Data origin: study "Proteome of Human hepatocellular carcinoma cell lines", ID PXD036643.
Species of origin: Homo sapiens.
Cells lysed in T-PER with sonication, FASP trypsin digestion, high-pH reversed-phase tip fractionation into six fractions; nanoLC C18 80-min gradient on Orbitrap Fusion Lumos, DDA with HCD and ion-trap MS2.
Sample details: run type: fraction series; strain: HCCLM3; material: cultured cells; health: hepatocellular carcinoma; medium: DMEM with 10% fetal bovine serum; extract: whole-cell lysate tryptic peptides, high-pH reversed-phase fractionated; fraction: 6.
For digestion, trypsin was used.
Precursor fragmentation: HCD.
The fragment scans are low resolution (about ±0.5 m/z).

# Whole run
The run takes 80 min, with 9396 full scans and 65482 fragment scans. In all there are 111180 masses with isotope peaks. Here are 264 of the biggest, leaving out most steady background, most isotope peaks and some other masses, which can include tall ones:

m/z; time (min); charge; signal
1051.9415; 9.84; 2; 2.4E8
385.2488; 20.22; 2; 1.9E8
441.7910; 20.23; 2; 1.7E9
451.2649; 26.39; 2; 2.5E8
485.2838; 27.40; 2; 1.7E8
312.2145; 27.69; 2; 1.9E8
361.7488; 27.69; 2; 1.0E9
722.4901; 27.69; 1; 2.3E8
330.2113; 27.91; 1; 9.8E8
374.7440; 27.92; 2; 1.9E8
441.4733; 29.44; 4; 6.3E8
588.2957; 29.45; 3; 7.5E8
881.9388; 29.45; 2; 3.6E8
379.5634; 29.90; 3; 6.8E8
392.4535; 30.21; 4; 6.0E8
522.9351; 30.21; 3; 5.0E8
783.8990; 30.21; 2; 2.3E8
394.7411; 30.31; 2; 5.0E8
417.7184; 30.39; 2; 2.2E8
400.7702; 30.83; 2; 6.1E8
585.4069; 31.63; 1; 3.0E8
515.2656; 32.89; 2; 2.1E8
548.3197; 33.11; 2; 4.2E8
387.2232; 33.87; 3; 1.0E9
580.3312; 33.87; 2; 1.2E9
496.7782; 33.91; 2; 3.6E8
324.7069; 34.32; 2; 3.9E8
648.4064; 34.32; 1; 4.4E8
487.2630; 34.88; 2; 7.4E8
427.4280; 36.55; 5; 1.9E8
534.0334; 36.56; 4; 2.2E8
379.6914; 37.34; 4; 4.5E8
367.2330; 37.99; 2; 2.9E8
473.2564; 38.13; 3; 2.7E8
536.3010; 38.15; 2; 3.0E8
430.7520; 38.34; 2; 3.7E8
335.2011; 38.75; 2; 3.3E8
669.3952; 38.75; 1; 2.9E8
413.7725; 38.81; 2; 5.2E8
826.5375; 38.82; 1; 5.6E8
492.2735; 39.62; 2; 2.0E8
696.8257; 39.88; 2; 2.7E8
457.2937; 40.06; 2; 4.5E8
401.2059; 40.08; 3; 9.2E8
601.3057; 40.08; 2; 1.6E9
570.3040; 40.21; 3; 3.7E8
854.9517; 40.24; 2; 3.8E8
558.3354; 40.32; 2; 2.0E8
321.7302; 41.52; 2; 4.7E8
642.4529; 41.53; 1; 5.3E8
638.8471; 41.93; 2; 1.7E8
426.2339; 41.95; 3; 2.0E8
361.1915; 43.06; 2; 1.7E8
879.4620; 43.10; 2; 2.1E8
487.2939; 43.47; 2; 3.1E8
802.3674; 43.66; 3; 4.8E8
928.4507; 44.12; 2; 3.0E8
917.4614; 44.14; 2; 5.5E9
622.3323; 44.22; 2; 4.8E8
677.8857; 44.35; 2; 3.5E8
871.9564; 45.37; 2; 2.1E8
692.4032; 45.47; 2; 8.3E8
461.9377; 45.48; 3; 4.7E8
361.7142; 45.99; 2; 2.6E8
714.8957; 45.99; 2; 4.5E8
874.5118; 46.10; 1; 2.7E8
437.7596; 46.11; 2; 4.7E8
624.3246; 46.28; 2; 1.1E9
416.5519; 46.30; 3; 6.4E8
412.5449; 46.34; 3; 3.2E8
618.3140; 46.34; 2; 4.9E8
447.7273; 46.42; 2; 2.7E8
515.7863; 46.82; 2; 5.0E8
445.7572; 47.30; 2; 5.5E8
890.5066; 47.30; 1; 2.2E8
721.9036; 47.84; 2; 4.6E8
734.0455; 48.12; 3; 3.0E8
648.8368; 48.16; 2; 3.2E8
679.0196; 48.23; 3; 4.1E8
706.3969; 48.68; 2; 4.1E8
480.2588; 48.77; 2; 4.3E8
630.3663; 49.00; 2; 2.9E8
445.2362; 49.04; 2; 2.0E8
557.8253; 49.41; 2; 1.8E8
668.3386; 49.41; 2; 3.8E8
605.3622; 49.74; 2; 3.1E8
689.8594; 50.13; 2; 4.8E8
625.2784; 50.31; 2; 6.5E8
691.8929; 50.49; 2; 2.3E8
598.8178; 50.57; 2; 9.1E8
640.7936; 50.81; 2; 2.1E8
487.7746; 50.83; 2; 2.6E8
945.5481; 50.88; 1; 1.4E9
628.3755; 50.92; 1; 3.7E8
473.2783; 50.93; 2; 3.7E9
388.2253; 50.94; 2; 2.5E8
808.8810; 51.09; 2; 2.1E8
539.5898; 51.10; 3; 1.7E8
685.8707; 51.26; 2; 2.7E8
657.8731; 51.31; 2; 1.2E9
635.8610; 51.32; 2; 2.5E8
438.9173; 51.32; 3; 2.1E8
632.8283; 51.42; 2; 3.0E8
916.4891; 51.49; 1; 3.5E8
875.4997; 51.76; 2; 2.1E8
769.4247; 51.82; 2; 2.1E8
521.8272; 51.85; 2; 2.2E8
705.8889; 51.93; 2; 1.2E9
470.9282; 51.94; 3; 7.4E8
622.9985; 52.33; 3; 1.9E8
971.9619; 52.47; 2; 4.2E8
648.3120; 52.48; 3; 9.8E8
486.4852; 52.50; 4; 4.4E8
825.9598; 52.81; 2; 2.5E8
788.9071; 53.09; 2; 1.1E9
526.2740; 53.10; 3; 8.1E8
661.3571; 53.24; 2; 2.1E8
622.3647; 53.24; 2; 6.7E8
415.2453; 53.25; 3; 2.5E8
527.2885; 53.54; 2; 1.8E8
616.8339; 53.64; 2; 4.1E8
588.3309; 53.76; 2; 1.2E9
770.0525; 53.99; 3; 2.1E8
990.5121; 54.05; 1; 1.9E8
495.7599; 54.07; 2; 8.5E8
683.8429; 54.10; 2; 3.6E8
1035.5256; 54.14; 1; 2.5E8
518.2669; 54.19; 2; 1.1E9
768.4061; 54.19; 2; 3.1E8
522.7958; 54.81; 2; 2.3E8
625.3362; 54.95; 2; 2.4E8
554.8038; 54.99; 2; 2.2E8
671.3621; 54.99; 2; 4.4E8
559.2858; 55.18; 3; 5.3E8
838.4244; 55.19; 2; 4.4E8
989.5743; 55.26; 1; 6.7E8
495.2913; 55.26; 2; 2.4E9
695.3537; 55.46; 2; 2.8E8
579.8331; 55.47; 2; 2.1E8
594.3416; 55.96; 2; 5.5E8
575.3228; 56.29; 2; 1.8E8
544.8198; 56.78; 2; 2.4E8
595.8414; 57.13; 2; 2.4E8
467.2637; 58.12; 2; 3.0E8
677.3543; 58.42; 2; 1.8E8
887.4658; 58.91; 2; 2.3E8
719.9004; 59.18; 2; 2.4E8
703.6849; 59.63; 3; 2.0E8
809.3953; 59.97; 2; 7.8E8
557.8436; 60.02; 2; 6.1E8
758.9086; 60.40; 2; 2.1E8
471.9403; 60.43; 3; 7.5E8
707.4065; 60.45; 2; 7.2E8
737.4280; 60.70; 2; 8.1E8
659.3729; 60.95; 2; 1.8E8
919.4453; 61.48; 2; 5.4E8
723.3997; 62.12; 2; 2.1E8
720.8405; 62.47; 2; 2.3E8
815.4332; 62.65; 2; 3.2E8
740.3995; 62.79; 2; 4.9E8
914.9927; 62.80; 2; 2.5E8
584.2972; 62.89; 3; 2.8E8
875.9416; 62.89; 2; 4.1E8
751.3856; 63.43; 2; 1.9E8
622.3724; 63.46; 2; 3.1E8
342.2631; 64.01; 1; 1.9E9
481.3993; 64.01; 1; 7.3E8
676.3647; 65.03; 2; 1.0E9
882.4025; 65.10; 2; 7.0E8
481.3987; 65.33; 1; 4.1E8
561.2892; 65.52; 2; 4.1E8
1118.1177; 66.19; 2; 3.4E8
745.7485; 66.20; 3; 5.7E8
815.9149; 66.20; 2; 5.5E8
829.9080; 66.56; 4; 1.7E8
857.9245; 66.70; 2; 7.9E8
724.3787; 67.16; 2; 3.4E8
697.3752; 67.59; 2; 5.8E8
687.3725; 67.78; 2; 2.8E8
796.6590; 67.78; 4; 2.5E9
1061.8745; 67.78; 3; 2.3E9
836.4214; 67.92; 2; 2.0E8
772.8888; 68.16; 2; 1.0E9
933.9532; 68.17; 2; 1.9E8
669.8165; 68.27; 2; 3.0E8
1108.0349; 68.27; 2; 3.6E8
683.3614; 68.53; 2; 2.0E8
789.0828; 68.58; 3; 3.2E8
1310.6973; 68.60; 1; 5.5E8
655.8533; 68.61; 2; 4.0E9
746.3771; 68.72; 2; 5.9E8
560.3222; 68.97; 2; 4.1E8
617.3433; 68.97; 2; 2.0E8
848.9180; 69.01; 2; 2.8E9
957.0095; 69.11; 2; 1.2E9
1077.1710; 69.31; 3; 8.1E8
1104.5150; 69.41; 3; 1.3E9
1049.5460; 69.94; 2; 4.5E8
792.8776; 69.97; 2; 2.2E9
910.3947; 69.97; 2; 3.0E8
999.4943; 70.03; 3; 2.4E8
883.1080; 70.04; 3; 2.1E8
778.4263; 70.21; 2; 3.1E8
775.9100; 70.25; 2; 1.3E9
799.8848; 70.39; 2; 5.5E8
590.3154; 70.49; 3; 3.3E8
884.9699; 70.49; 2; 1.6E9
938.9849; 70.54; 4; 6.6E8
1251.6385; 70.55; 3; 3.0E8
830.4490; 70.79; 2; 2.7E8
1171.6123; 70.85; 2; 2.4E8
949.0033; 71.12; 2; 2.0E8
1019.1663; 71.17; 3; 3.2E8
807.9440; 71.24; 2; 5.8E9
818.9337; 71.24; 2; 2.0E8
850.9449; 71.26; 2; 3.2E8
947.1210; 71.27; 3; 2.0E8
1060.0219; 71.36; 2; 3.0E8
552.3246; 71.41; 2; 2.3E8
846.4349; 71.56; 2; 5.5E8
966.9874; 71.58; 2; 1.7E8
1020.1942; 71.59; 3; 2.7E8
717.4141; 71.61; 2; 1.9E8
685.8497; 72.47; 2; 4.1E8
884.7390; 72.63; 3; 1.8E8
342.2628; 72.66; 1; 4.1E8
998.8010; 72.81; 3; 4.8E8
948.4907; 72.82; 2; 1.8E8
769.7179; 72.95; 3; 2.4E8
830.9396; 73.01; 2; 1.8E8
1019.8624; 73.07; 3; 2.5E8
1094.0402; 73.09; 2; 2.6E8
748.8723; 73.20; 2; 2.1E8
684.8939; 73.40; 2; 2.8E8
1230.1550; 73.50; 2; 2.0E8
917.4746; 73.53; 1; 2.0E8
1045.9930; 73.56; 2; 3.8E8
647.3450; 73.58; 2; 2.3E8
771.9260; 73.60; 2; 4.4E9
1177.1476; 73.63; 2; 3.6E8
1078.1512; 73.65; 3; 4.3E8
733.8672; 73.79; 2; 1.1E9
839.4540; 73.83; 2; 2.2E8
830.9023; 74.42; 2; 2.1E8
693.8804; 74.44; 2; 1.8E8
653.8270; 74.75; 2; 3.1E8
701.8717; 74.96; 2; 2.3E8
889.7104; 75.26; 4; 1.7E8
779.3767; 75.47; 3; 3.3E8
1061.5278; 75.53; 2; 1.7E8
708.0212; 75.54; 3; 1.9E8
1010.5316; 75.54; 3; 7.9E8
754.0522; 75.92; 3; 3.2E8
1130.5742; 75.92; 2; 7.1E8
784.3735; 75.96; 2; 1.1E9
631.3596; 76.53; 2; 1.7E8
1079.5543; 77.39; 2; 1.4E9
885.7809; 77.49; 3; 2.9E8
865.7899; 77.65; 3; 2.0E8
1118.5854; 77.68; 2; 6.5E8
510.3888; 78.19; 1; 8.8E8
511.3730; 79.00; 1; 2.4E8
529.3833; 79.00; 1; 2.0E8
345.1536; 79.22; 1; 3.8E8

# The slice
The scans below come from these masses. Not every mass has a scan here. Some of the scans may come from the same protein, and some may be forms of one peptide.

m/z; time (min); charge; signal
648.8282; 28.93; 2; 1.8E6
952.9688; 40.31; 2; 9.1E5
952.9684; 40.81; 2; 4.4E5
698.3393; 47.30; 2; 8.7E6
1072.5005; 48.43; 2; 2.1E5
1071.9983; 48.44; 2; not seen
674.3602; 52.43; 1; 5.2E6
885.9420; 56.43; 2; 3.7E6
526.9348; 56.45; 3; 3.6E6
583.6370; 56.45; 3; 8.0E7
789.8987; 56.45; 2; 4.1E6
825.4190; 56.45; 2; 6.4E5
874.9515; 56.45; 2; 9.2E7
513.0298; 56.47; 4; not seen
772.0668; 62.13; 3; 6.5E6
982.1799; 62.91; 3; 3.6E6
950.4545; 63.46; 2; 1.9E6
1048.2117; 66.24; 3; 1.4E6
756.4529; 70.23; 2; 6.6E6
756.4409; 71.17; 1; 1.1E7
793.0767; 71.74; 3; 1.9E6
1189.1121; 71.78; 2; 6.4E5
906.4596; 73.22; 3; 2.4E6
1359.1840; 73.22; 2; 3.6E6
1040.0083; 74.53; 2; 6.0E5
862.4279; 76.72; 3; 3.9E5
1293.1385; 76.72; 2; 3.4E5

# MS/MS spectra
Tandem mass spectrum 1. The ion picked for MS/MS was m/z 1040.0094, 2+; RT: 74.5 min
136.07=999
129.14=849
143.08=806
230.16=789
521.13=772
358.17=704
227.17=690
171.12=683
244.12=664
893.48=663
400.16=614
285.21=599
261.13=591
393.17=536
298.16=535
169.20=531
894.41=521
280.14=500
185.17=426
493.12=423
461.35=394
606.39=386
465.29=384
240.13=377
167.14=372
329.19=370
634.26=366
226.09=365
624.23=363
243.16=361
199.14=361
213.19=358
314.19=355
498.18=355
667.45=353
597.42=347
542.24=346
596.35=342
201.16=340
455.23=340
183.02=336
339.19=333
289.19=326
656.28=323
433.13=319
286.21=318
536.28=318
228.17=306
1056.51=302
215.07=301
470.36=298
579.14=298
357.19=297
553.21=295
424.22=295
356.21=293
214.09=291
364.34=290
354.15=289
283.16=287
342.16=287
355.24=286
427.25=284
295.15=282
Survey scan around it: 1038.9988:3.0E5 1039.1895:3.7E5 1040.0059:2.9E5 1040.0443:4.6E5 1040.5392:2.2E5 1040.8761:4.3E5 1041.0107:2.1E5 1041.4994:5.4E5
First choice: AVNDYPSLYYPEMYILK (prob. 90%)
Protein: M-phase inducer phosphatase 2 (CDC25B, P30305)
Peak annotations: y(1)-H2O 129.14 | imm. Y 136.07 | a(2) 143.08 | b(2) 171.12 | b(3) 285.21 | y(3)-NH3 356.21 | b(4) 400.16 | y(4) 536.28 | y(5) 667.45 | y(7) 893.48 | y(8) 1056.51

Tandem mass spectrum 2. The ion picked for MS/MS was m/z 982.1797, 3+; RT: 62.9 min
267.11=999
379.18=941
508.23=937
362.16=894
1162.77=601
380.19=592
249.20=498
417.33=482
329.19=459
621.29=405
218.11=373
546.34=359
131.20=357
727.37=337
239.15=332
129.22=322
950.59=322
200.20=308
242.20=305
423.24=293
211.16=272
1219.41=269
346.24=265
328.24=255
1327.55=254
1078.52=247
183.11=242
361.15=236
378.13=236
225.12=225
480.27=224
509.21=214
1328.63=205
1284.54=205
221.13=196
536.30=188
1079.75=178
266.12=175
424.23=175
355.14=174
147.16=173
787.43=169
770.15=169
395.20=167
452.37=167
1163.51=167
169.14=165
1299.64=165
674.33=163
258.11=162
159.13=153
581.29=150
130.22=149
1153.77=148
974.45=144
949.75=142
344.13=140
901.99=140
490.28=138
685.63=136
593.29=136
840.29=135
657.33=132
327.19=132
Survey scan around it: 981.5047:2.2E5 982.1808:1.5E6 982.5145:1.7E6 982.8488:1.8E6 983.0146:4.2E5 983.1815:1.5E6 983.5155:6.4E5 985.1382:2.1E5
First choice: LQHELPAWSERPPTFGTPLLQEAQAK (prob. 99%)
Protein: 5'-nucleotidase domain-containing protein 3 (NT5DC3, Q86UY8)
Peak annotations: y(1) 147.16 | imm. W 159.13 | y(2)-H2O 200.20 | y(2) 218.11 | b(2)-NH3 225.12 | b(2) 242.20 | y(3)-H2O 328.24 | y(3)-NH3 329.19 | y(3) 346.24 | b(3)-H2O 361.15 | b(3)-NH3 362.16 | b(3) 379.18 | b(7)++ 395.20 | y(4) 417.33 | a(4) 480.27 | b(4)-H2O 490.28 | b(4) 508.23 | b(4) iso1 509.21 | y(5) 546.34 | b(5) 621.29 | y(6)-NH3 or y(18)+++ 657.33 | y(6) 674.33 | y(7) 787.43 | y(24)+++ 901.99 | b(17)++ 974.45 | y(19)++ 1078.52 | y(21)-H2O++ 1153.77 | y(21)++ 1162.77 | y(22)++ 1219.41

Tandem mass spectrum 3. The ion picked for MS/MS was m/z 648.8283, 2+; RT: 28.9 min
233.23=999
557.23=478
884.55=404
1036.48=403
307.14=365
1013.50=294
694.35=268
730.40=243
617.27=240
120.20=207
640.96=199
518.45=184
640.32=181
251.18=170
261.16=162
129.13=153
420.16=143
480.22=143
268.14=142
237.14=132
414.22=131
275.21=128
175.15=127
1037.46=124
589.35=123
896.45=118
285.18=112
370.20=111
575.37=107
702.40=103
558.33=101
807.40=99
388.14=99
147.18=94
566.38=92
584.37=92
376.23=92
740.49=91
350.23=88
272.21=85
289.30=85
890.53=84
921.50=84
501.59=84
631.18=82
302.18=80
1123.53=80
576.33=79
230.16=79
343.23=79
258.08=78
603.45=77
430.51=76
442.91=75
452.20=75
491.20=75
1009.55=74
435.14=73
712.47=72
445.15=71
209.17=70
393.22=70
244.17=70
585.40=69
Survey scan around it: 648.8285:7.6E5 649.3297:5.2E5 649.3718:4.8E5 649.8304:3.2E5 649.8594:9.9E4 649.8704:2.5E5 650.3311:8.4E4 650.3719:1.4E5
First choice: FIDNLHHLC[Carbamidomethyl]K (prob. 99%)
Protein: Serine/threonine-protein kinase ATR (ATR, Q13535)
Peak annotations: y(1)-H2O 129.13 | y(1) 147.18 | a(2) 233.23 | b(2)-NH3 244.17 | b(2) 261.16 | y(2) 307.14 | b(3) 376.23 | y(3) 420.16 | y(4) 557.23 | y(4) iso1 558.33 | y(9)++ or a(5) 575.37 | b(5) 603.45 | y(5) 694.35 | b(6) 740.49 | y(6) 807.40 | y(7) 921.50 | y(8) 1036.48 | y(8) iso1 1037.46

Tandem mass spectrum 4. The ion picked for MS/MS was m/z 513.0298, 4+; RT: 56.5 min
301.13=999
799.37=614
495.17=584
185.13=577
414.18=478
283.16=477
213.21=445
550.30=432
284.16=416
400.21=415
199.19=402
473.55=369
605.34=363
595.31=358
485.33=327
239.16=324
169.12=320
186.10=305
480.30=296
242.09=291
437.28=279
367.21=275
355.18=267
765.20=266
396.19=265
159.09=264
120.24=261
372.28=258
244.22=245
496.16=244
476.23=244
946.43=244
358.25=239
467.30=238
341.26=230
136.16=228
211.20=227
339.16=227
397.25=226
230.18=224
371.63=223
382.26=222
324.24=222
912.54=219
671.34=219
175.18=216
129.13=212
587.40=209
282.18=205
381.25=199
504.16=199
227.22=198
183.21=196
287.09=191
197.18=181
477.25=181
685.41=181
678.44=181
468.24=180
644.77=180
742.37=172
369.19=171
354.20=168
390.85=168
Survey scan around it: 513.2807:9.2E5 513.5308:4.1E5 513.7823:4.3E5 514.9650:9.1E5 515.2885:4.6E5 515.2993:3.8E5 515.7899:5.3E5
First choice: HTIKPALVGWFGHELSTR (prob. 99%)
Protein: Kynureninase (KYNU, Q16719)
Peak annotations: imm. W 159.09 | y(1) 175.18 | a(2) 211.20 | b(2) 239.16 | a(3) 324.24 | b(7)++ 381.25 | y(7)++ 400.21 | y(4) 476.23 | b(4) 480.30 | y(10)++ 595.31 | y(5) 605.34 | y(11)++ 644.77 | y(6) 742.37 | y(7) 799.37 | y(8) 946.43

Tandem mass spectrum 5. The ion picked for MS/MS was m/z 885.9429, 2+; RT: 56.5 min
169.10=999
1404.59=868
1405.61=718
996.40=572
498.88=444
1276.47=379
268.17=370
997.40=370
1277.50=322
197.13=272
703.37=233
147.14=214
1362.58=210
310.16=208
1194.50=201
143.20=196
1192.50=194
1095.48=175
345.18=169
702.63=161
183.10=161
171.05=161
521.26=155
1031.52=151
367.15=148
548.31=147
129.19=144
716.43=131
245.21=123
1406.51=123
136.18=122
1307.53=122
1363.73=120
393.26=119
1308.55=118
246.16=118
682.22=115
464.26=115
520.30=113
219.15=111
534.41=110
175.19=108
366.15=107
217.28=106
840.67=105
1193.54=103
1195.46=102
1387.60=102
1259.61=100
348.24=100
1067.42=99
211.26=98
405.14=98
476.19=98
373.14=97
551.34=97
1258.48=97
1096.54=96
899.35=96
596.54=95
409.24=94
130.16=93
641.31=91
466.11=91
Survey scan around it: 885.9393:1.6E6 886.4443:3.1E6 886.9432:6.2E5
First choice: VAPVPLYNSFHDVYK and a sodium ion in place of a proton (+21.982 Da), position not fixed by the fragments (prob. 90%)
Protein: Kynureninase (KYNU, Q16719)
Peak annotations: imm. Y 136.18 | a(2) 143.20 | y(1) 147.14 | b(2) 171.05 | b(3) 268.17 | y(2) 310.16 | b(4) 367.15 | y(3) 409.24 | b(5) 464.26 | y(7)-H2O 899.35 | y(8) 1031.52 | y(9) 1194.50 | y(9) iso1 1195.46 | y(10) 1307.53 | y(10) iso1 1308.55 | b(12) 1362.58 | b(12) iso1 1363.73 | y(11)-NH3 1387.60 | y(11) 1404.59 | y(11) iso1 1405.61

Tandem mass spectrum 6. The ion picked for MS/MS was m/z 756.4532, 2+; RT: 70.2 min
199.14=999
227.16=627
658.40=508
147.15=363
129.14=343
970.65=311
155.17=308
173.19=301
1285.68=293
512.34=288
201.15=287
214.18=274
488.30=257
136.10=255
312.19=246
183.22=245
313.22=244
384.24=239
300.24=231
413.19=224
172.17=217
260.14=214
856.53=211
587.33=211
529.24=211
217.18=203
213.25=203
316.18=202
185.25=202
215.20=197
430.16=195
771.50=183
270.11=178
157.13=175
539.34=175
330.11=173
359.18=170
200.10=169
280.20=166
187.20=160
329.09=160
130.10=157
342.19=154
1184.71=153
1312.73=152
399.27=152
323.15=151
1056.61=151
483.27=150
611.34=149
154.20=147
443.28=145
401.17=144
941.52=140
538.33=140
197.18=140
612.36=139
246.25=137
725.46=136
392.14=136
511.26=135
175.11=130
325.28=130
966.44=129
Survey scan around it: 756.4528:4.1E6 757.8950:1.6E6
First choice: ILTDVNVVAVELVK (prob. 99%)
Protein: Serine/threonine-protein kinase ATR (ATR, Q13535)
Peak annotations: y(1)-H2O 129.14 | y(1) 147.15 | a(2) 199.14 | b(2) 227.16 | y(2) 246.25 | a(3) 300.24 | y(3)-NH3 342.19 | y(3) 359.18 | b(4) 443.28 | y(4) 488.30 | y(5) 587.33 | y(6) 658.40 | y(8) 856.53 | y(9) 970.65 | y(11) 1184.71 | y(12) 1285.68

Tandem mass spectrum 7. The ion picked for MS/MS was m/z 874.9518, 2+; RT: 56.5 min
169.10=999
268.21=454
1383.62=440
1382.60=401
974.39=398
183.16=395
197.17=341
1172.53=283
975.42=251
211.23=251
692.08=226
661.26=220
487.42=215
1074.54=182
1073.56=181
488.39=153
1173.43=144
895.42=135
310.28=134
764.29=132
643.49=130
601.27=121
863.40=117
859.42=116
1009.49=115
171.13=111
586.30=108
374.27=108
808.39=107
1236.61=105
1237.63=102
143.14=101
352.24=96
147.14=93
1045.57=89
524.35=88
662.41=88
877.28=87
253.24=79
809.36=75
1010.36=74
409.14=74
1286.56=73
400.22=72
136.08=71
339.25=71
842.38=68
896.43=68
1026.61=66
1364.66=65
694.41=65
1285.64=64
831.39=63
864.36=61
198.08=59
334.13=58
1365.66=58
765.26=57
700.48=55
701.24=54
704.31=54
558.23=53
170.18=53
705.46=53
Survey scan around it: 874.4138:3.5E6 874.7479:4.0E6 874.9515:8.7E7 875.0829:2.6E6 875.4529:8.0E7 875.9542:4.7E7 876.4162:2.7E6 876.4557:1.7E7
Against scan 5, this peptide measures about 21.98 Da lighter. The peaks in common include scan 5's b(2), b(3), y(1), y(2) and y(3). Shifted by that mass: scan 5's y(8) to 1009.49, y(9) to 1172.53, y(10) to 1285.64, y(11) to 1382.60.
First choice: VAPVPLYNSFHDVYK (prob. 99%)
Protein: Kynureninase (KYNU, Q16719)
Peak annotations: imm. Y 136.08 | a(2) 143.14 | y(1) 147.14 | b(2) 171.13 | b(3) 268.21 | y(2) 310.28 | a(4) 339.25 | y(3) 409.14 | y(4) 524.35 | y(10)++ 643.49 | y(5) 661.26 | y(5) iso1 662.41 | y(11)++ 692.08 | y(6) 808.39 | y(7) 895.42 | y(7) iso1 896.43 | y(8) 1009.49 | y(8) iso1 1010.36 | y(9) 1172.53 | y(9) iso1 1173.43 | y(10) 1285.64 | y(11)-H2O 1364.66 | y(11) 1382.60

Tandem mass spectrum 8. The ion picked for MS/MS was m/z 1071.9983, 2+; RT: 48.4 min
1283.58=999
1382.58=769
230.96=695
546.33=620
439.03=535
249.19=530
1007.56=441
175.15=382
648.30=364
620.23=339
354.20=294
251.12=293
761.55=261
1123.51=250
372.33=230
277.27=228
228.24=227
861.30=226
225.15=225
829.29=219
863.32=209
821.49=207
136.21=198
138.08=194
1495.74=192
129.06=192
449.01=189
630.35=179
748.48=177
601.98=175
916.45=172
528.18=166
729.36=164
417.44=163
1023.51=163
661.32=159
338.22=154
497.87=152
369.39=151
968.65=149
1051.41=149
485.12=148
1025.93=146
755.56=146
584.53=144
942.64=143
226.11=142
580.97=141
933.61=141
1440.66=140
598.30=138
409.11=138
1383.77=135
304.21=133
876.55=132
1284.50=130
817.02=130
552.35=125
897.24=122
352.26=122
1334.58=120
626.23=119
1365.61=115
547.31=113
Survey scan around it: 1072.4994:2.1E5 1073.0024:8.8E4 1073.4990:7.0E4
First choice: YIFSHLVC[Carbamidomethyl]SC[Carbamidomethyl]SKDELER (prob. 99%)
Protein: Serine/threonine-protein kinase ATR (ATR, Q13535)
Peak annotations: y(1) 175.15 | a(2) 249.19 | b(2) 277.27 | y(2) 304.21 | y(4) 546.33 | y(4) iso1 547.31 | b(5)-H2O 630.35 | b(5) 648.30 | y(5) 661.32 | y(12)++ 748.48 | b(6) 761.55 | y(13)++ 817.02 | y(7) 876.55 | y(9) 1123.51 | y(10) 1283.58 | y(10) iso1 1284.50 | y(11)-NH3 1365.61 | y(11) 1382.58 | y(11) iso1 1383.77 | y(12) 1495.74

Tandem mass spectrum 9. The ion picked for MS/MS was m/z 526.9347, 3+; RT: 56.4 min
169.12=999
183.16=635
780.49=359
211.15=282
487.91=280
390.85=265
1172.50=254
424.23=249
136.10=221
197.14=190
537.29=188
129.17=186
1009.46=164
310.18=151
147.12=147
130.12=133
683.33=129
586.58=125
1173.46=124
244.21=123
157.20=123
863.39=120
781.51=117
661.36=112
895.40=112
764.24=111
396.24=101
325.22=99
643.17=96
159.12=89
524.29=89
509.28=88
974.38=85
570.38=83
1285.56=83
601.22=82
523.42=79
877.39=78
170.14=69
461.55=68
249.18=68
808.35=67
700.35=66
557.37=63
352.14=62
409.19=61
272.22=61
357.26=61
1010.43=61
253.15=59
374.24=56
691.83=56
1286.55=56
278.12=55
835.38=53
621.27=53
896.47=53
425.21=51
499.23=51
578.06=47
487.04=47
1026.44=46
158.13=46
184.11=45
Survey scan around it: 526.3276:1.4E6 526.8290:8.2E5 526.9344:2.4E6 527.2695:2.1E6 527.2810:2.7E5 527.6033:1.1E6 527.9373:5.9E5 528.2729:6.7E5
Against scan 7, the neutral mass is about 170.11 Da lighter. The two peak together, so the shorter may have broken off the longer in the ion source. Shared peaks include scan 7's y(4), y(5), y(6), y(7), y(8), y(9), y(10) and y(11)++.
First choice: PVPLYNSFHDVYK (prob. 99%)
Protein: Kynureninase (KYNU, Q16719)
Peak annotations: y(1)-H2O 129.17 | imm. Y 136.10 | y(1) 147.12 | a(2) 169.12 | b(2) 197.14 | y(2) 310.18 | y(3) 409.19 | y(4) 524.29 | b(5) 570.38 | y(5) 661.36 | y(11)-NH3++ or y(11)-H2O++ 683.33 | y(11)++ 691.83 | y(6) 808.35 | y(7)-H2O 877.39 | y(7) 895.40 | y(7) iso1 896.47 | y(8) 1009.46 | y(8) iso1 1010.43 | y(9) 1172.50 | y(9) iso1 1173.46 | y(10) 1285.56 | y(10) iso1 1286.55

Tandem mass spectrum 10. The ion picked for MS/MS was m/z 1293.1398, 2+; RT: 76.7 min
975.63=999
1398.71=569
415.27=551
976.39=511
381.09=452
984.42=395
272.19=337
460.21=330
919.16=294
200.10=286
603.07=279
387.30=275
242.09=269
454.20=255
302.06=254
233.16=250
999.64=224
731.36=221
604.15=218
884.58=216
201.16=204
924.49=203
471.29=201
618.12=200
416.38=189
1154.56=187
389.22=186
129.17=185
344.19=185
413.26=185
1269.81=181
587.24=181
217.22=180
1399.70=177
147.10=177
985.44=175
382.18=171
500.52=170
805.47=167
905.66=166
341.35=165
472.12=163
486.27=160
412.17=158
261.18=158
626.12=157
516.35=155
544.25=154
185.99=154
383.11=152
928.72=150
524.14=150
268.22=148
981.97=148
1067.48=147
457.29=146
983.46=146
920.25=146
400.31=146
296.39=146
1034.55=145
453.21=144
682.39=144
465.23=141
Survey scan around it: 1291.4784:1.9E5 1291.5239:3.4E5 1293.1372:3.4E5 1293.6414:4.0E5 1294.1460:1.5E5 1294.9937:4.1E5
First choice: FLQAAEAIDDIPFGITSNSDVFSK (prob. 90%)
Protein: Protein disulfide-isomerase (P4HB, P07237)
Peak annotations: y(1) 147.10 | a(2) 233.16 | b(2) 261.18 | y(3) 381.09 | b(3) 389.22 | b(4) 460.21 | y(6) 682.39 | b(7) 731.36 | y(9) 984.42 | y(9) iso1 985.44 | y(11) 1154.56 | y(13) 1398.71 | y(13) iso1 1399.70

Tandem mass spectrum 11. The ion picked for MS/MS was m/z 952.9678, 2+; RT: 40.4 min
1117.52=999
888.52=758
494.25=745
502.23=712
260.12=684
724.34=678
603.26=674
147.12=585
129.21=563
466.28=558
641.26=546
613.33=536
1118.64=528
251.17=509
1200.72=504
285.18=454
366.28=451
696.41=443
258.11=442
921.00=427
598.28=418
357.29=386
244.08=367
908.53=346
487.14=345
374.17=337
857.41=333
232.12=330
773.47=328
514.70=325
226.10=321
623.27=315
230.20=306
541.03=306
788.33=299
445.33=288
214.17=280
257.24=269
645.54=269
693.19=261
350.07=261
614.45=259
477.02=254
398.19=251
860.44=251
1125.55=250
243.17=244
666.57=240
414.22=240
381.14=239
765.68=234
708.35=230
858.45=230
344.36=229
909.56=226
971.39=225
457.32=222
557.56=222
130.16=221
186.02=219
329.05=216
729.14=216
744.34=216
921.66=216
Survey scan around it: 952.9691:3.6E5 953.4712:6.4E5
First choice: KDIHFM[Oxidation]PC[Carbamidomethyl]SGLTGANIK (prob. 50%); KDIHFM[Oxidation]PC[Carbamidomethyl]SGLTGANLK (prob. 50%)
Protein: Eukaryotic peptide chain release factor GTP-binding subunit ERF3B (GSPT2, Q8IYD1) (or a close relative)
Peak annotations for the leading candidate: y(1) 147.12 | b(2)-H2O 226.10 | y(2)-NH3 243.17 | b(2) 244.08 | y(2) 260.12 | a(3) 329.05 | b(3) 357.29 | y(3) 374.17 | y(4) 445.33 | a(4) 466.28 | b(4) 494.25 | y(5) 502.23 | y(6) 603.26 | a(5) 613.33 | b(5)-H2O 623.27 | b(5) 641.26 | y(8) 773.47 | b(6) 788.33 | a(7) 857.41 | y(9) 860.44 | y(11) 1117.52 | y(11) iso1 1118.64

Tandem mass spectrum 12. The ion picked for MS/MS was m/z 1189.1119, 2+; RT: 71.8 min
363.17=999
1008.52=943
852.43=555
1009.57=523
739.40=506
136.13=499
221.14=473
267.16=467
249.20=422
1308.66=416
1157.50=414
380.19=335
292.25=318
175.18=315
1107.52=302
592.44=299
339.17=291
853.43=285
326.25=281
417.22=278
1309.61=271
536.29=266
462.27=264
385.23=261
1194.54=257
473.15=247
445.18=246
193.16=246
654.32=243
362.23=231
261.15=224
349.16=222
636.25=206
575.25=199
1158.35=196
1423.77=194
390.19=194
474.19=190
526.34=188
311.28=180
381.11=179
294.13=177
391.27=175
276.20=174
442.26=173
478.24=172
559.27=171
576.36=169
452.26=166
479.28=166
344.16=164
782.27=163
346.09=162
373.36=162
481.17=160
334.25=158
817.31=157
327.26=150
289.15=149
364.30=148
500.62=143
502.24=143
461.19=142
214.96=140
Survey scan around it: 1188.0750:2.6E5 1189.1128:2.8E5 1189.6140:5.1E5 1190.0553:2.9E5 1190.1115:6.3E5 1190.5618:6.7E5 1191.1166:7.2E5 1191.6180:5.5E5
First choice: EHLVDMGITHGPAIQIEELFK (prob. 90%)
Protein: Sterile alpha motif domain-containing protein 9 (SAMD9, Q5K651)
Peak annotations: b(2)-H2O 249.20 | b(2) 267.16 | y(2)-H2O 276.20 | y(2) 294.13 | b(3)-H2O 362.23 | b(3) 380.19 | y(3)-NH3 390.19 | b(4)-H2O 461.19 | y(4) 536.29 | b(7) 782.27

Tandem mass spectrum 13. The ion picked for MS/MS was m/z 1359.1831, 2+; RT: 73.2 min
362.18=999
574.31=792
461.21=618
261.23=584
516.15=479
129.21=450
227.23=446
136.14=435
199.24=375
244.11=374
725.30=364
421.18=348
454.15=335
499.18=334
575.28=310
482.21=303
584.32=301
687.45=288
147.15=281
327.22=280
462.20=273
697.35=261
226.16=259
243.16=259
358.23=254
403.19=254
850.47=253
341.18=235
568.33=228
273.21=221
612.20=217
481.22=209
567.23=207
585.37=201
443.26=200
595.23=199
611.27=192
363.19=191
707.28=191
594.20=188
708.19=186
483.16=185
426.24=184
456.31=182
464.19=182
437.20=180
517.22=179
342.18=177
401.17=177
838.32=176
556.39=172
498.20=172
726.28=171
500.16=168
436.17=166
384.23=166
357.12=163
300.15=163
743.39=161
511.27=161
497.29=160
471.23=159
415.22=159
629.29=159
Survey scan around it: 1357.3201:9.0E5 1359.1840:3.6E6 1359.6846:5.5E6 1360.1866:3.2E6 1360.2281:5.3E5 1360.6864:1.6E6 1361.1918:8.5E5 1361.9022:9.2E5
First choice: LLTGNQDLLDNSYYEQYILVTNK (prob. 90%)
Protein: Sterile alpha motif domain-containing protein 9 (SAMD9, Q5K651)
Peak annotations: imm. Y 136.14 | y(1) 147.15 | a(2) 199.24 | b(2) 227.23 | y(2)-H2O 243.16 | y(2) 261.23 | a(3) 300.15 | y(3) 362.18 | y(3) iso1 363.19 | y(4)-H2O 443.26 | y(4) 461.21 | a(5) 471.23 | b(5)-H2O 481.22 | b(5)-NH3 482.21 | b(5) 499.18 | y(5) 574.31 | y(5) iso1 575.28 | y(6) 687.45 | b(7)-NH3 725.30 | b(7)-NH3 iso1 726.28 | y(7) 850.47

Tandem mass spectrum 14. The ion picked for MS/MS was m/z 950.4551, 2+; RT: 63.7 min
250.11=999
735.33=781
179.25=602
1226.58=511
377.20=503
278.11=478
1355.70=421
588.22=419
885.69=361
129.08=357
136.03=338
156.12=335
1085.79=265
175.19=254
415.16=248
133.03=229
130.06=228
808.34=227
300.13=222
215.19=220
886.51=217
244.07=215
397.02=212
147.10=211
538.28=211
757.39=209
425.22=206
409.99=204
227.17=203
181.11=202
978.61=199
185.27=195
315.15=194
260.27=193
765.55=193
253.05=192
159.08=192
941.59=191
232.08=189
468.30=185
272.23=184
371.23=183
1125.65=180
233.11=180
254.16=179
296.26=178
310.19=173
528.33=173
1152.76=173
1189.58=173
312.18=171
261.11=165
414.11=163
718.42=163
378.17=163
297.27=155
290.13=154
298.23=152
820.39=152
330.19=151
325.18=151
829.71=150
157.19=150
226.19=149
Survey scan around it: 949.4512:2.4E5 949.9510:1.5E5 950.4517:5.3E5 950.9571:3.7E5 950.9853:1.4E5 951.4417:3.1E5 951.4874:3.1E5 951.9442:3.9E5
First choice: GTIC[Carbamidomethyl]LETFKDFPQMGR (prob. 99%)
Protein: Eukaryotic peptide chain release factor GTP-binding subunit ERF3B (GSPT2, Q8IYD1) (or a close relative)
Peak annotations: b(2) 159.08 | y(1) 175.19 | y(2)-NH3 215.19 | y(2) 232.08 | a(3) 244.07 | b(3) 272.23 | b(4)-H2O 414.11 | y(5) 588.22 | y(6) 735.33 | b(7)-H2O 757.39 | p-H2O++ 941.59 | y(8) 978.61 | y(9) 1125.65 | y(10) 1226.58 | y(11) 1355.70

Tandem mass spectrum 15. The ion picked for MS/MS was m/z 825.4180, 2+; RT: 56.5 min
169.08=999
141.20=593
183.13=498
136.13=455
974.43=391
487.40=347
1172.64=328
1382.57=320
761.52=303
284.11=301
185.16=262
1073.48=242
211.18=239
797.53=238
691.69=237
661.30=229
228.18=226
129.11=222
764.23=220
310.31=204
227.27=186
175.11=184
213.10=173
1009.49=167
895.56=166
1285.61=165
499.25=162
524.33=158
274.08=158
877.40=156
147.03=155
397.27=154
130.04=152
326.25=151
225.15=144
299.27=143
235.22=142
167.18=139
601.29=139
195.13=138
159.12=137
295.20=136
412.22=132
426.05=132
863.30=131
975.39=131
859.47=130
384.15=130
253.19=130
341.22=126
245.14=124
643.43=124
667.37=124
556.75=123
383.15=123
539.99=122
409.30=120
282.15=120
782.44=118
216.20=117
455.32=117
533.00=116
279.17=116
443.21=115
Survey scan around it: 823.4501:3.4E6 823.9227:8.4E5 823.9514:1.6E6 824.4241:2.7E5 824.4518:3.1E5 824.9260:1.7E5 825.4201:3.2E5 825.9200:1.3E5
Relative to scan 9, the neutral mass is about 71.04 Da heavier. The two peak together, so the shorter may have broken off the longer in the ion source. The peaks in common include that scan's y(2), y(3), y(4), y(5), y(7), y(8), y(9) and y(10).
First choice: APVPLYNSFHDVYK (prob. 99%)
Protein: Kynureninase (KYNU, Q16719)
Peak annotations: y(1)-H2O 129.11 | imm. Y 136.13 | a(2) 141.20 | y(1) 147.03 | b(2) 169.08 | y(2) 310.31 | y(3) 409.30 | y(4) 524.33 | y(10)++ or y(5)-H2O 643.43 | y(5) 661.30 | y(7)-H2O 877.40 | y(7) 895.56 | y(8) 1009.49 | y(9) 1172.64 | y(10) 1285.61 | y(11) 1382.57

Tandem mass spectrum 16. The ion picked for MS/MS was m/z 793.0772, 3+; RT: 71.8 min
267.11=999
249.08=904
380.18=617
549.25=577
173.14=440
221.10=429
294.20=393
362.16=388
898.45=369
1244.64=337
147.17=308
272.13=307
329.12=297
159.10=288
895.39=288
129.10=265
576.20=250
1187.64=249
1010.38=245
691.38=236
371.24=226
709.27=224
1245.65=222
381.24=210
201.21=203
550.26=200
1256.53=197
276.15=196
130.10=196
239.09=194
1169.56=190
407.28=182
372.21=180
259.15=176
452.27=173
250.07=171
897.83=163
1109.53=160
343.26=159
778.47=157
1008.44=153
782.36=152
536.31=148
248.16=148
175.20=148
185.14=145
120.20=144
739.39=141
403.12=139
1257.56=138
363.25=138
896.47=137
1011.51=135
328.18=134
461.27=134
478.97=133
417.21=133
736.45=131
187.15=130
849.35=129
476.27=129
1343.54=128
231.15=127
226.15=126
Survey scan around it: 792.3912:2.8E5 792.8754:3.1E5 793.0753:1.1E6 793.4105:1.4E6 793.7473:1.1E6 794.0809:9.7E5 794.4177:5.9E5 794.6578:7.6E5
The same neutral mass as scan 12, at another charge and at about the same time. Shared peaks include that scan's b(2), b(3), b(7), y(2) and y(4).
First choice: EHLVDMGITHGPAIQIEELFK (prob. 99%)
Protein: Sterile alpha motif domain-containing protein 9 (SAMD9, Q5K651)
Peak annotations: imm. F 120.20 | y(1)-H2O 129.10 | y(1) 147.17 | a(2) 239.09 | b(2)-H2O 249.08 | b(2) 267.11 | y(2)-H2O 276.15 | y(2) 294.20 | b(3)-H2O 362.16 | b(3) 380.18 | b(3) iso1 381.24 | y(3) 407.28 | b(4)-H2O or y(12)+++ 461.27 | y(4) 536.31 | b(5)-H2O 576.20 | y(12)++ 691.38 | b(14)++ 736.45 | y(6) 778.47 | b(7) 782.36 | b(8) 895.39 | b(8) iso1 896.47 | y(10) 1187.64 | y(11) 1244.64 | y(11) iso1 1245.65

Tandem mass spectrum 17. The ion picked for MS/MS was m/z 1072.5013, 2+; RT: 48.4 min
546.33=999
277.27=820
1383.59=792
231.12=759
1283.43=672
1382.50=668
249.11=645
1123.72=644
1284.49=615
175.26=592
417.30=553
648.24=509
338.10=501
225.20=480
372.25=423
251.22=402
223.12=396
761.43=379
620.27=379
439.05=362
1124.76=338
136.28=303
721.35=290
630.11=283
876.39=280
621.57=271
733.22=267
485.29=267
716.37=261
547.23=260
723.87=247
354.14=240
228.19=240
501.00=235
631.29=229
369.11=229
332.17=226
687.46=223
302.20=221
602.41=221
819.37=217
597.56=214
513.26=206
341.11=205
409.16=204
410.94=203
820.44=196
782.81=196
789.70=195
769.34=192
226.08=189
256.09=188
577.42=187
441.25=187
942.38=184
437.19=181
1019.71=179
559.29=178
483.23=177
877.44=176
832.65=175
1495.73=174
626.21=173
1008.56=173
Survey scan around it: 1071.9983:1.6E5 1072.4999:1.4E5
First choice: YIFSHLVC[Carbamidomethyl]SC[Carbamidomethyl]SKDELER selected as M+1 (prob. 99%)
Protein: Serine/threonine-protein kinase ATR (ATR, Q13535)
Peak annotations: y(1) 175.26 | a(2) 249.11 | b(2) 277.27 | y(3) 417.30 | a(4) 483.23 | y(4) 546.33 | y(4) iso1 547.23 | a(5) 620.27 | b(5) 648.24 | b(6) 761.43 | a(7) 832.65 | y(7) 876.39 | y(7) iso1 877.44 | y(9) 1123.72 | y(9) iso1 1124.76 | y(10) 1283.43 | y(10) iso1 1284.49 | y(11) 1382.50 | y(12) 1495.73

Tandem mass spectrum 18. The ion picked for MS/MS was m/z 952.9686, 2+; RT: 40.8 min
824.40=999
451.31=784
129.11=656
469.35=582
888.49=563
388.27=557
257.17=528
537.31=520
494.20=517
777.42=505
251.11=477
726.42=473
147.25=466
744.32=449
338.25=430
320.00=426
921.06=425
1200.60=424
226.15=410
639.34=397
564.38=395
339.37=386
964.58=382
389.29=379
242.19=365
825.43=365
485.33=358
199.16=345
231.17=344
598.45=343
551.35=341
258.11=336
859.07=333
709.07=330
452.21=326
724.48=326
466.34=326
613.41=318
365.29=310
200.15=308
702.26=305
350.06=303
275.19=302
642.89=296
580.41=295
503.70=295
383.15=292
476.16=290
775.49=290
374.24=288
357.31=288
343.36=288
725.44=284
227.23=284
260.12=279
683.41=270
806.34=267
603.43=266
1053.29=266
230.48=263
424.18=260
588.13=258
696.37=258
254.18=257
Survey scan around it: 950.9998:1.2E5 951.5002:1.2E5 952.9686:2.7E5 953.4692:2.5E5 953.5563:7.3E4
First choice: KDIHFM[Oxidation]PC[Carbamidomethyl]SGLTGANIK (prob. 50%); KDIHFM[Oxidation]PC[Carbamidomethyl]SGLTGANLK (prob. 50%)
Protein: Eukaryotic peptide chain release factor GTP-binding subunit ERF3B (GSPT2, Q8IYD1) (or a close relative)
Peak annotations for the leading candidate: y(1)-H2O 129.11 | y(1) 147.25 | b(2)-H2O 226.15 | y(2)-H2O 242.19 | y(2) 260.12 | b(3) 357.31 | y(3) 374.24 | b(4)-H2O 476.16 | b(4) 494.20 | y(6) 603.43

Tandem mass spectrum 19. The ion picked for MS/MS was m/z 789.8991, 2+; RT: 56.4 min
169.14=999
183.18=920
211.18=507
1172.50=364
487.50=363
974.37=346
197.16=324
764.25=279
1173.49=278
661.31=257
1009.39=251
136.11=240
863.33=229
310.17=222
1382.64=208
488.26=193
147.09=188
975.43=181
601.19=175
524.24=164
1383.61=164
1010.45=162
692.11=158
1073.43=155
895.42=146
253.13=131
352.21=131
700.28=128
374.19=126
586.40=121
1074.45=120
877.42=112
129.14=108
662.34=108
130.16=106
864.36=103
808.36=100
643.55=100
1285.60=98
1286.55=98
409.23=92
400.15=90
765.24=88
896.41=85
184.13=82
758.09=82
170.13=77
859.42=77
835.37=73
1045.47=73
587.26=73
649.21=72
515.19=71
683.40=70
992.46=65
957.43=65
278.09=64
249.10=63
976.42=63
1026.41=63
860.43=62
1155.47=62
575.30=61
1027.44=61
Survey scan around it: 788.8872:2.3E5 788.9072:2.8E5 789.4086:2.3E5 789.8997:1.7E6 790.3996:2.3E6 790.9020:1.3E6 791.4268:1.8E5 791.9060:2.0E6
The same neutral mass as scan 9, in a different charge state and at about the same time. The peaks in common include scan 9's y(4), y(5), y(6), y(7), y(8), y(9), y(10) and y(11)++.
First choice: PVPLYNSFHDVYK (prob. 99%)
Protein: Kynureninase (KYNU, Q16719)
Peak annotations: y(1)-H2O 129.14 | imm. Y 136.11 | y(1) 147.09 | a(2) 169.14 | b(2) 197.16 | y(2) 310.17 | y(3) 409.23 | y(4) 524.24 | y(10)++ 643.55 | y(5) 661.31 | y(5) iso1 662.34 | y(11)++ 692.11 | y(6) 808.36 | y(7)-H2O 877.42 | y(7) 895.42 | y(7) iso1 896.41 | y(8)-NH3 992.46 | y(8) 1009.39 | y(8) iso1 1010.45 | y(9)-NH3 1155.47 | y(9) 1172.50 | y(9) iso1 1173.49 | y(10) 1285.60 | y(10) iso1 1286.55 | y(11) 1382.64 | y(11) iso1 1383.61

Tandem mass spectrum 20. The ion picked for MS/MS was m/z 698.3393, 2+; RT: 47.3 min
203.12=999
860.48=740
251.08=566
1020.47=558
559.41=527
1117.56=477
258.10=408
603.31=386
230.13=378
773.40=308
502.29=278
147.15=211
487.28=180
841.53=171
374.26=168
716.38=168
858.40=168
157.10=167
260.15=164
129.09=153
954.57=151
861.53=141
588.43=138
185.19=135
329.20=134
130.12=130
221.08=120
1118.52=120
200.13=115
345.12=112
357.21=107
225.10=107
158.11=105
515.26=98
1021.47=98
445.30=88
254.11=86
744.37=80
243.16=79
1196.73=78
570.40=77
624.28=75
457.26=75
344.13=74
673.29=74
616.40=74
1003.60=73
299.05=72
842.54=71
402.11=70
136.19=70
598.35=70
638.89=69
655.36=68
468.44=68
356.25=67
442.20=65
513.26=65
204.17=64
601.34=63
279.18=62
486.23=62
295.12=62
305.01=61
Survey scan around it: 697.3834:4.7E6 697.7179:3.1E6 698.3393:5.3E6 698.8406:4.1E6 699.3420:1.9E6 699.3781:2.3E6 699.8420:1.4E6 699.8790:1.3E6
First choice: FMPC[Carbamidomethyl]SGLTGANIK (prob. 50%); FMPC[Carbamidomethyl]SGLTGANLK (prob. 50%)
Protein: Eukaryotic peptide chain release factor GTP-binding subunit ERF3B (GSPT2, Q8IYD1) (or a close relative)
Peak annotations for the leading candidate: y(1)-H2O 129.09 | y(1) 147.15 | y(2)-NH3 243.16 | a(2) 251.08 | y(2) 260.15 | b(2) 279.18 | y(3)-H2O 356.25 | y(3)-NH3 357.21 | y(3) 374.26 | y(4) 445.30 | y(5) 502.29 | y(11)++ 559.41 | y(6) 603.31 | y(7) 716.38 | y(8) 773.40 | y(9) 860.48 | y(9) iso1 861.53 | y(10)-NH3 1003.60 | y(10) 1020.47 | y(10) iso1 1021.47 | y(11) 1117.56 | y(11) iso1 1118.52

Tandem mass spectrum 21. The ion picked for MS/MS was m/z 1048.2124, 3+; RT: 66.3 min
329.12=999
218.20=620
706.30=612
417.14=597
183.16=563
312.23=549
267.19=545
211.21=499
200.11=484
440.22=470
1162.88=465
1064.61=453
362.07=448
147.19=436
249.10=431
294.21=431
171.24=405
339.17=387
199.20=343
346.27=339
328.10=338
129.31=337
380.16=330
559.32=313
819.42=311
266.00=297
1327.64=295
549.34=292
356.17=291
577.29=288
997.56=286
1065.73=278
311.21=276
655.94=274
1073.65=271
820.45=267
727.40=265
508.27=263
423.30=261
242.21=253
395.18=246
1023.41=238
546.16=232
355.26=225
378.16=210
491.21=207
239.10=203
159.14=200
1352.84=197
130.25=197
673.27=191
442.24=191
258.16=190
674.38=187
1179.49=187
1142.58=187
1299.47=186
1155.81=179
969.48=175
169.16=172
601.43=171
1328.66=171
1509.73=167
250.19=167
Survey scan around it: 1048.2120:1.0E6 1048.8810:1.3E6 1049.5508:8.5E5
Against scan 2, this peptide measures about 198.10 Da heavier. Recurring here: that scan's y(1), y(2), y(3), y(4), y(5) and y(21)++. Moved by the same mass, divided by the ion's charge: scan 2's b(2) to 440.22 (b(4) here), b(3) to 577.29 (b(5) here), b(4) to 706.30 (b(6) here), b(5) to 819.42 (b(7) here), b(17)++ to 1073.65 (b(19)++ here).
First choice: TPLQHELPAWSERPPTFGTPLLQEAQAK (prob. 99%)
Protein: 5'-nucleotidase domain-containing protein 3 (NT5DC3, Q86UY8)
Peak annotations: y(1) 147.19 | imm. W 159.14 | a(2) 171.24 | b(2) 199.20 | y(2)-H2O 200.11 | y(2) 218.20 | b(3)-H2O 294.21 | b(3) 312.23 | y(3)-H2O 328.10 | y(3) 346.27 | y(4) 417.14 | b(4)-NH3 423.30 | b(4) 440.22 | y(5) 546.16 | a(5) 549.34 | b(5)-H2O 559.32 | b(5) 577.29 | b(6) 706.30 | b(7) 819.42 | b(9)-H2O 969.48 | y(9) 997.56 | b(18)++ 1023.41 | b(19)-H2O++ 1064.61 | b(19)++ 1073.65 | y(11) 1155.81 | y(21)++ 1162.88 | b(23)++ 1299.47

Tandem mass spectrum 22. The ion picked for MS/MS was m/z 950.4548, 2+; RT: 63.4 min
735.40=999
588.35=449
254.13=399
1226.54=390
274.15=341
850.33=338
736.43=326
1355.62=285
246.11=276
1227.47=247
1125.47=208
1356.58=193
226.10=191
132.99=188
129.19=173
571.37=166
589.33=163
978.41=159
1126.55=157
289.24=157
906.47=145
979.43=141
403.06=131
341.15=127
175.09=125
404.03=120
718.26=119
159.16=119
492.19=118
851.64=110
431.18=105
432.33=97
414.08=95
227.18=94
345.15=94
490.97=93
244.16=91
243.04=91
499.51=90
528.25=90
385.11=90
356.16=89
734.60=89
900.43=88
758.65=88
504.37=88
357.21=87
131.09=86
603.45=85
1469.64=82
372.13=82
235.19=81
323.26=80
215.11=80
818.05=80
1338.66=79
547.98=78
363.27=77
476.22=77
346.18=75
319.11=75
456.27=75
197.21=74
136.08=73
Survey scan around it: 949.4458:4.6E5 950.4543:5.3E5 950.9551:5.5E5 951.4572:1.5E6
Same precursor as scan 14 and at about the same time. Recurring here: scan 14's b(2), y(1), y(5), y(6), y(8), y(9), y(10) and y(11).
First choice: GTIC[Carbamidomethyl]LETFKDFPQMGR (prob. 99%)
Protein: Eukaryotic peptide chain release factor GTP-binding subunit ERF3B (GSPT2, Q8IYD1) (or a close relative)
Peak annotations: a(2) 131.09 | b(2) 159.16 | y(1) 175.09 | y(2)-NH3 215.11 | a(3) 244.16 | b(3)-H2O 254.13 | y(3)-H2O 345.15 | y(3) 363.27 | b(4)-H2O 414.08 | b(5)-NH3 528.25 | y(5) 588.35 | y(5) iso1 589.33 | y(6)-NH3 718.26 | y(6) 735.40 | y(6) iso1 736.43 | y(7) 850.33 | y(8) 978.41 | y(9) 1125.47 | y(9) iso1 1126.55 | y(10) 1226.54 | y(10) iso1 1227.47 | y(11)-NH3 1338.66 | y(11) 1355.62 | y(11) iso1 1356.58

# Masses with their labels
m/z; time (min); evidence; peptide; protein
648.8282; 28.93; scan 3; FIDNLHHLC[Carbamidomethyl]K; ATR
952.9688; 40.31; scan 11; KDIHFM[Oxidation]PC[Carbamidomethyl]SGLTGANIK (I or L uncertain); GSPT2 (or a close relative)
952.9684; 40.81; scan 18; KDIHFM[Oxidation]PC[Carbamidomethyl]SGLTGANIK (I or L uncertain); GSPT2 (or a close relative)
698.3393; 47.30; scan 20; FMPC[Carbamidomethyl]SGLTGANIK (I or L uncertain); GSPT2 (or a close relative)
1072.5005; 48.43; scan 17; YIFSHLVC[Carbamidomethyl]SC[Carbamidomethyl]SKDELER selected as M+1; ATR
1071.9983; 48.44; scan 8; YIFSHLVC[Carbamidomethyl]SC[Carbamidomethyl]SKDELER; ATR
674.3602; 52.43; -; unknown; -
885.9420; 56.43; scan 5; VAPVPLYNSFHDVYK with a sodium ion in place of a proton (+21.982 Da); the site is not settled; KYNU
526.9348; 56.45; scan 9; PVPLYNSFHDVYK; KYNU
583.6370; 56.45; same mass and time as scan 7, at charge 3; VAPVPLYNSFHDVYK; KYNU
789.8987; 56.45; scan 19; PVPLYNSFHDVYK; KYNU
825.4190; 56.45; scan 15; APVPLYNSFHDVYK; KYNU
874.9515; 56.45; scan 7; VAPVPLYNSFHDVYK; KYNU
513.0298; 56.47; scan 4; HTIKPALVGWFGHELSTR; KYNU
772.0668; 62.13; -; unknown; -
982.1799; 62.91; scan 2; LQHELPAWSERPPTFGTPLLQEAQAK; NT5DC3
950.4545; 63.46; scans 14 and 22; GTIC[Carbamidomethyl]LETFKDFPQMGR; GSPT2 (or a close relative)
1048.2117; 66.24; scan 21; TPLQHELPAWSERPPTFGTPLLQEAQAK; NT5DC3
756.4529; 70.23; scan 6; ILTDVNVVAVELVK; ATR
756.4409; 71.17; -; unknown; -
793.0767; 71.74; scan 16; EHLVDMGITHGPAIQIEELFK; SAMD9
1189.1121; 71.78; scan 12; EHLVDMGITHGPAIQIEELFK; SAMD9
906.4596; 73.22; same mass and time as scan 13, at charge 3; LLTGNQDLLDNSYYEQYILVTNK; SAMD9
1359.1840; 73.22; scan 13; LLTGNQDLLDNSYYEQYILVTNK; SAMD9
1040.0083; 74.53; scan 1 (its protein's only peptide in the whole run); AVNDYPSLYYPEMYILK; CDC25B (rests on one peptide)
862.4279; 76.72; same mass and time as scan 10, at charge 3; FLQAAEAIDDIPFGITSNSDVFSK; P4HB
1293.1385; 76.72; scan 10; FLQAAEAIDDIPFGITSNSDVFSK; P4HB

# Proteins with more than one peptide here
- Scans 2 and 21: 2 peptides of 5'-nucleotidase domain-containing protein 3 (NT5DC3, Q86UY8). These scans cover residues 521-548 of its 548 residues.
- Scans 3, 6, 8 and 17: 3 peptides of Serine/threonine-protein kinase ATR (ATR, Q13535). These scans cover residues 44-57, 782-791 and 1035-1051 of its 2644 residues.
- Scans 4, 5, 7, 9, 15 and 19: 4 peptides of Kynureninase (KYNU, Q16719). These scans cover residues 296-313 and 435-449 of its 465 residues.
- Scans 11, 14, 18, 20 and 22: 3 peptides of Eukaryotic peptide chain release factor GTP-binding subunit ERF3B (GSPT2, Q8IYD1). These scans cover residues 383-399 and 590-605 of its 628 residues. Each could also come from a close relative.
- Scans 12, 13 and 16: 2 peptides of Sterile alpha motif domain-containing protein 9 (SAMD9, Q5K651). These scans cover residues 52-72 and 397-419 of its 1589 residues.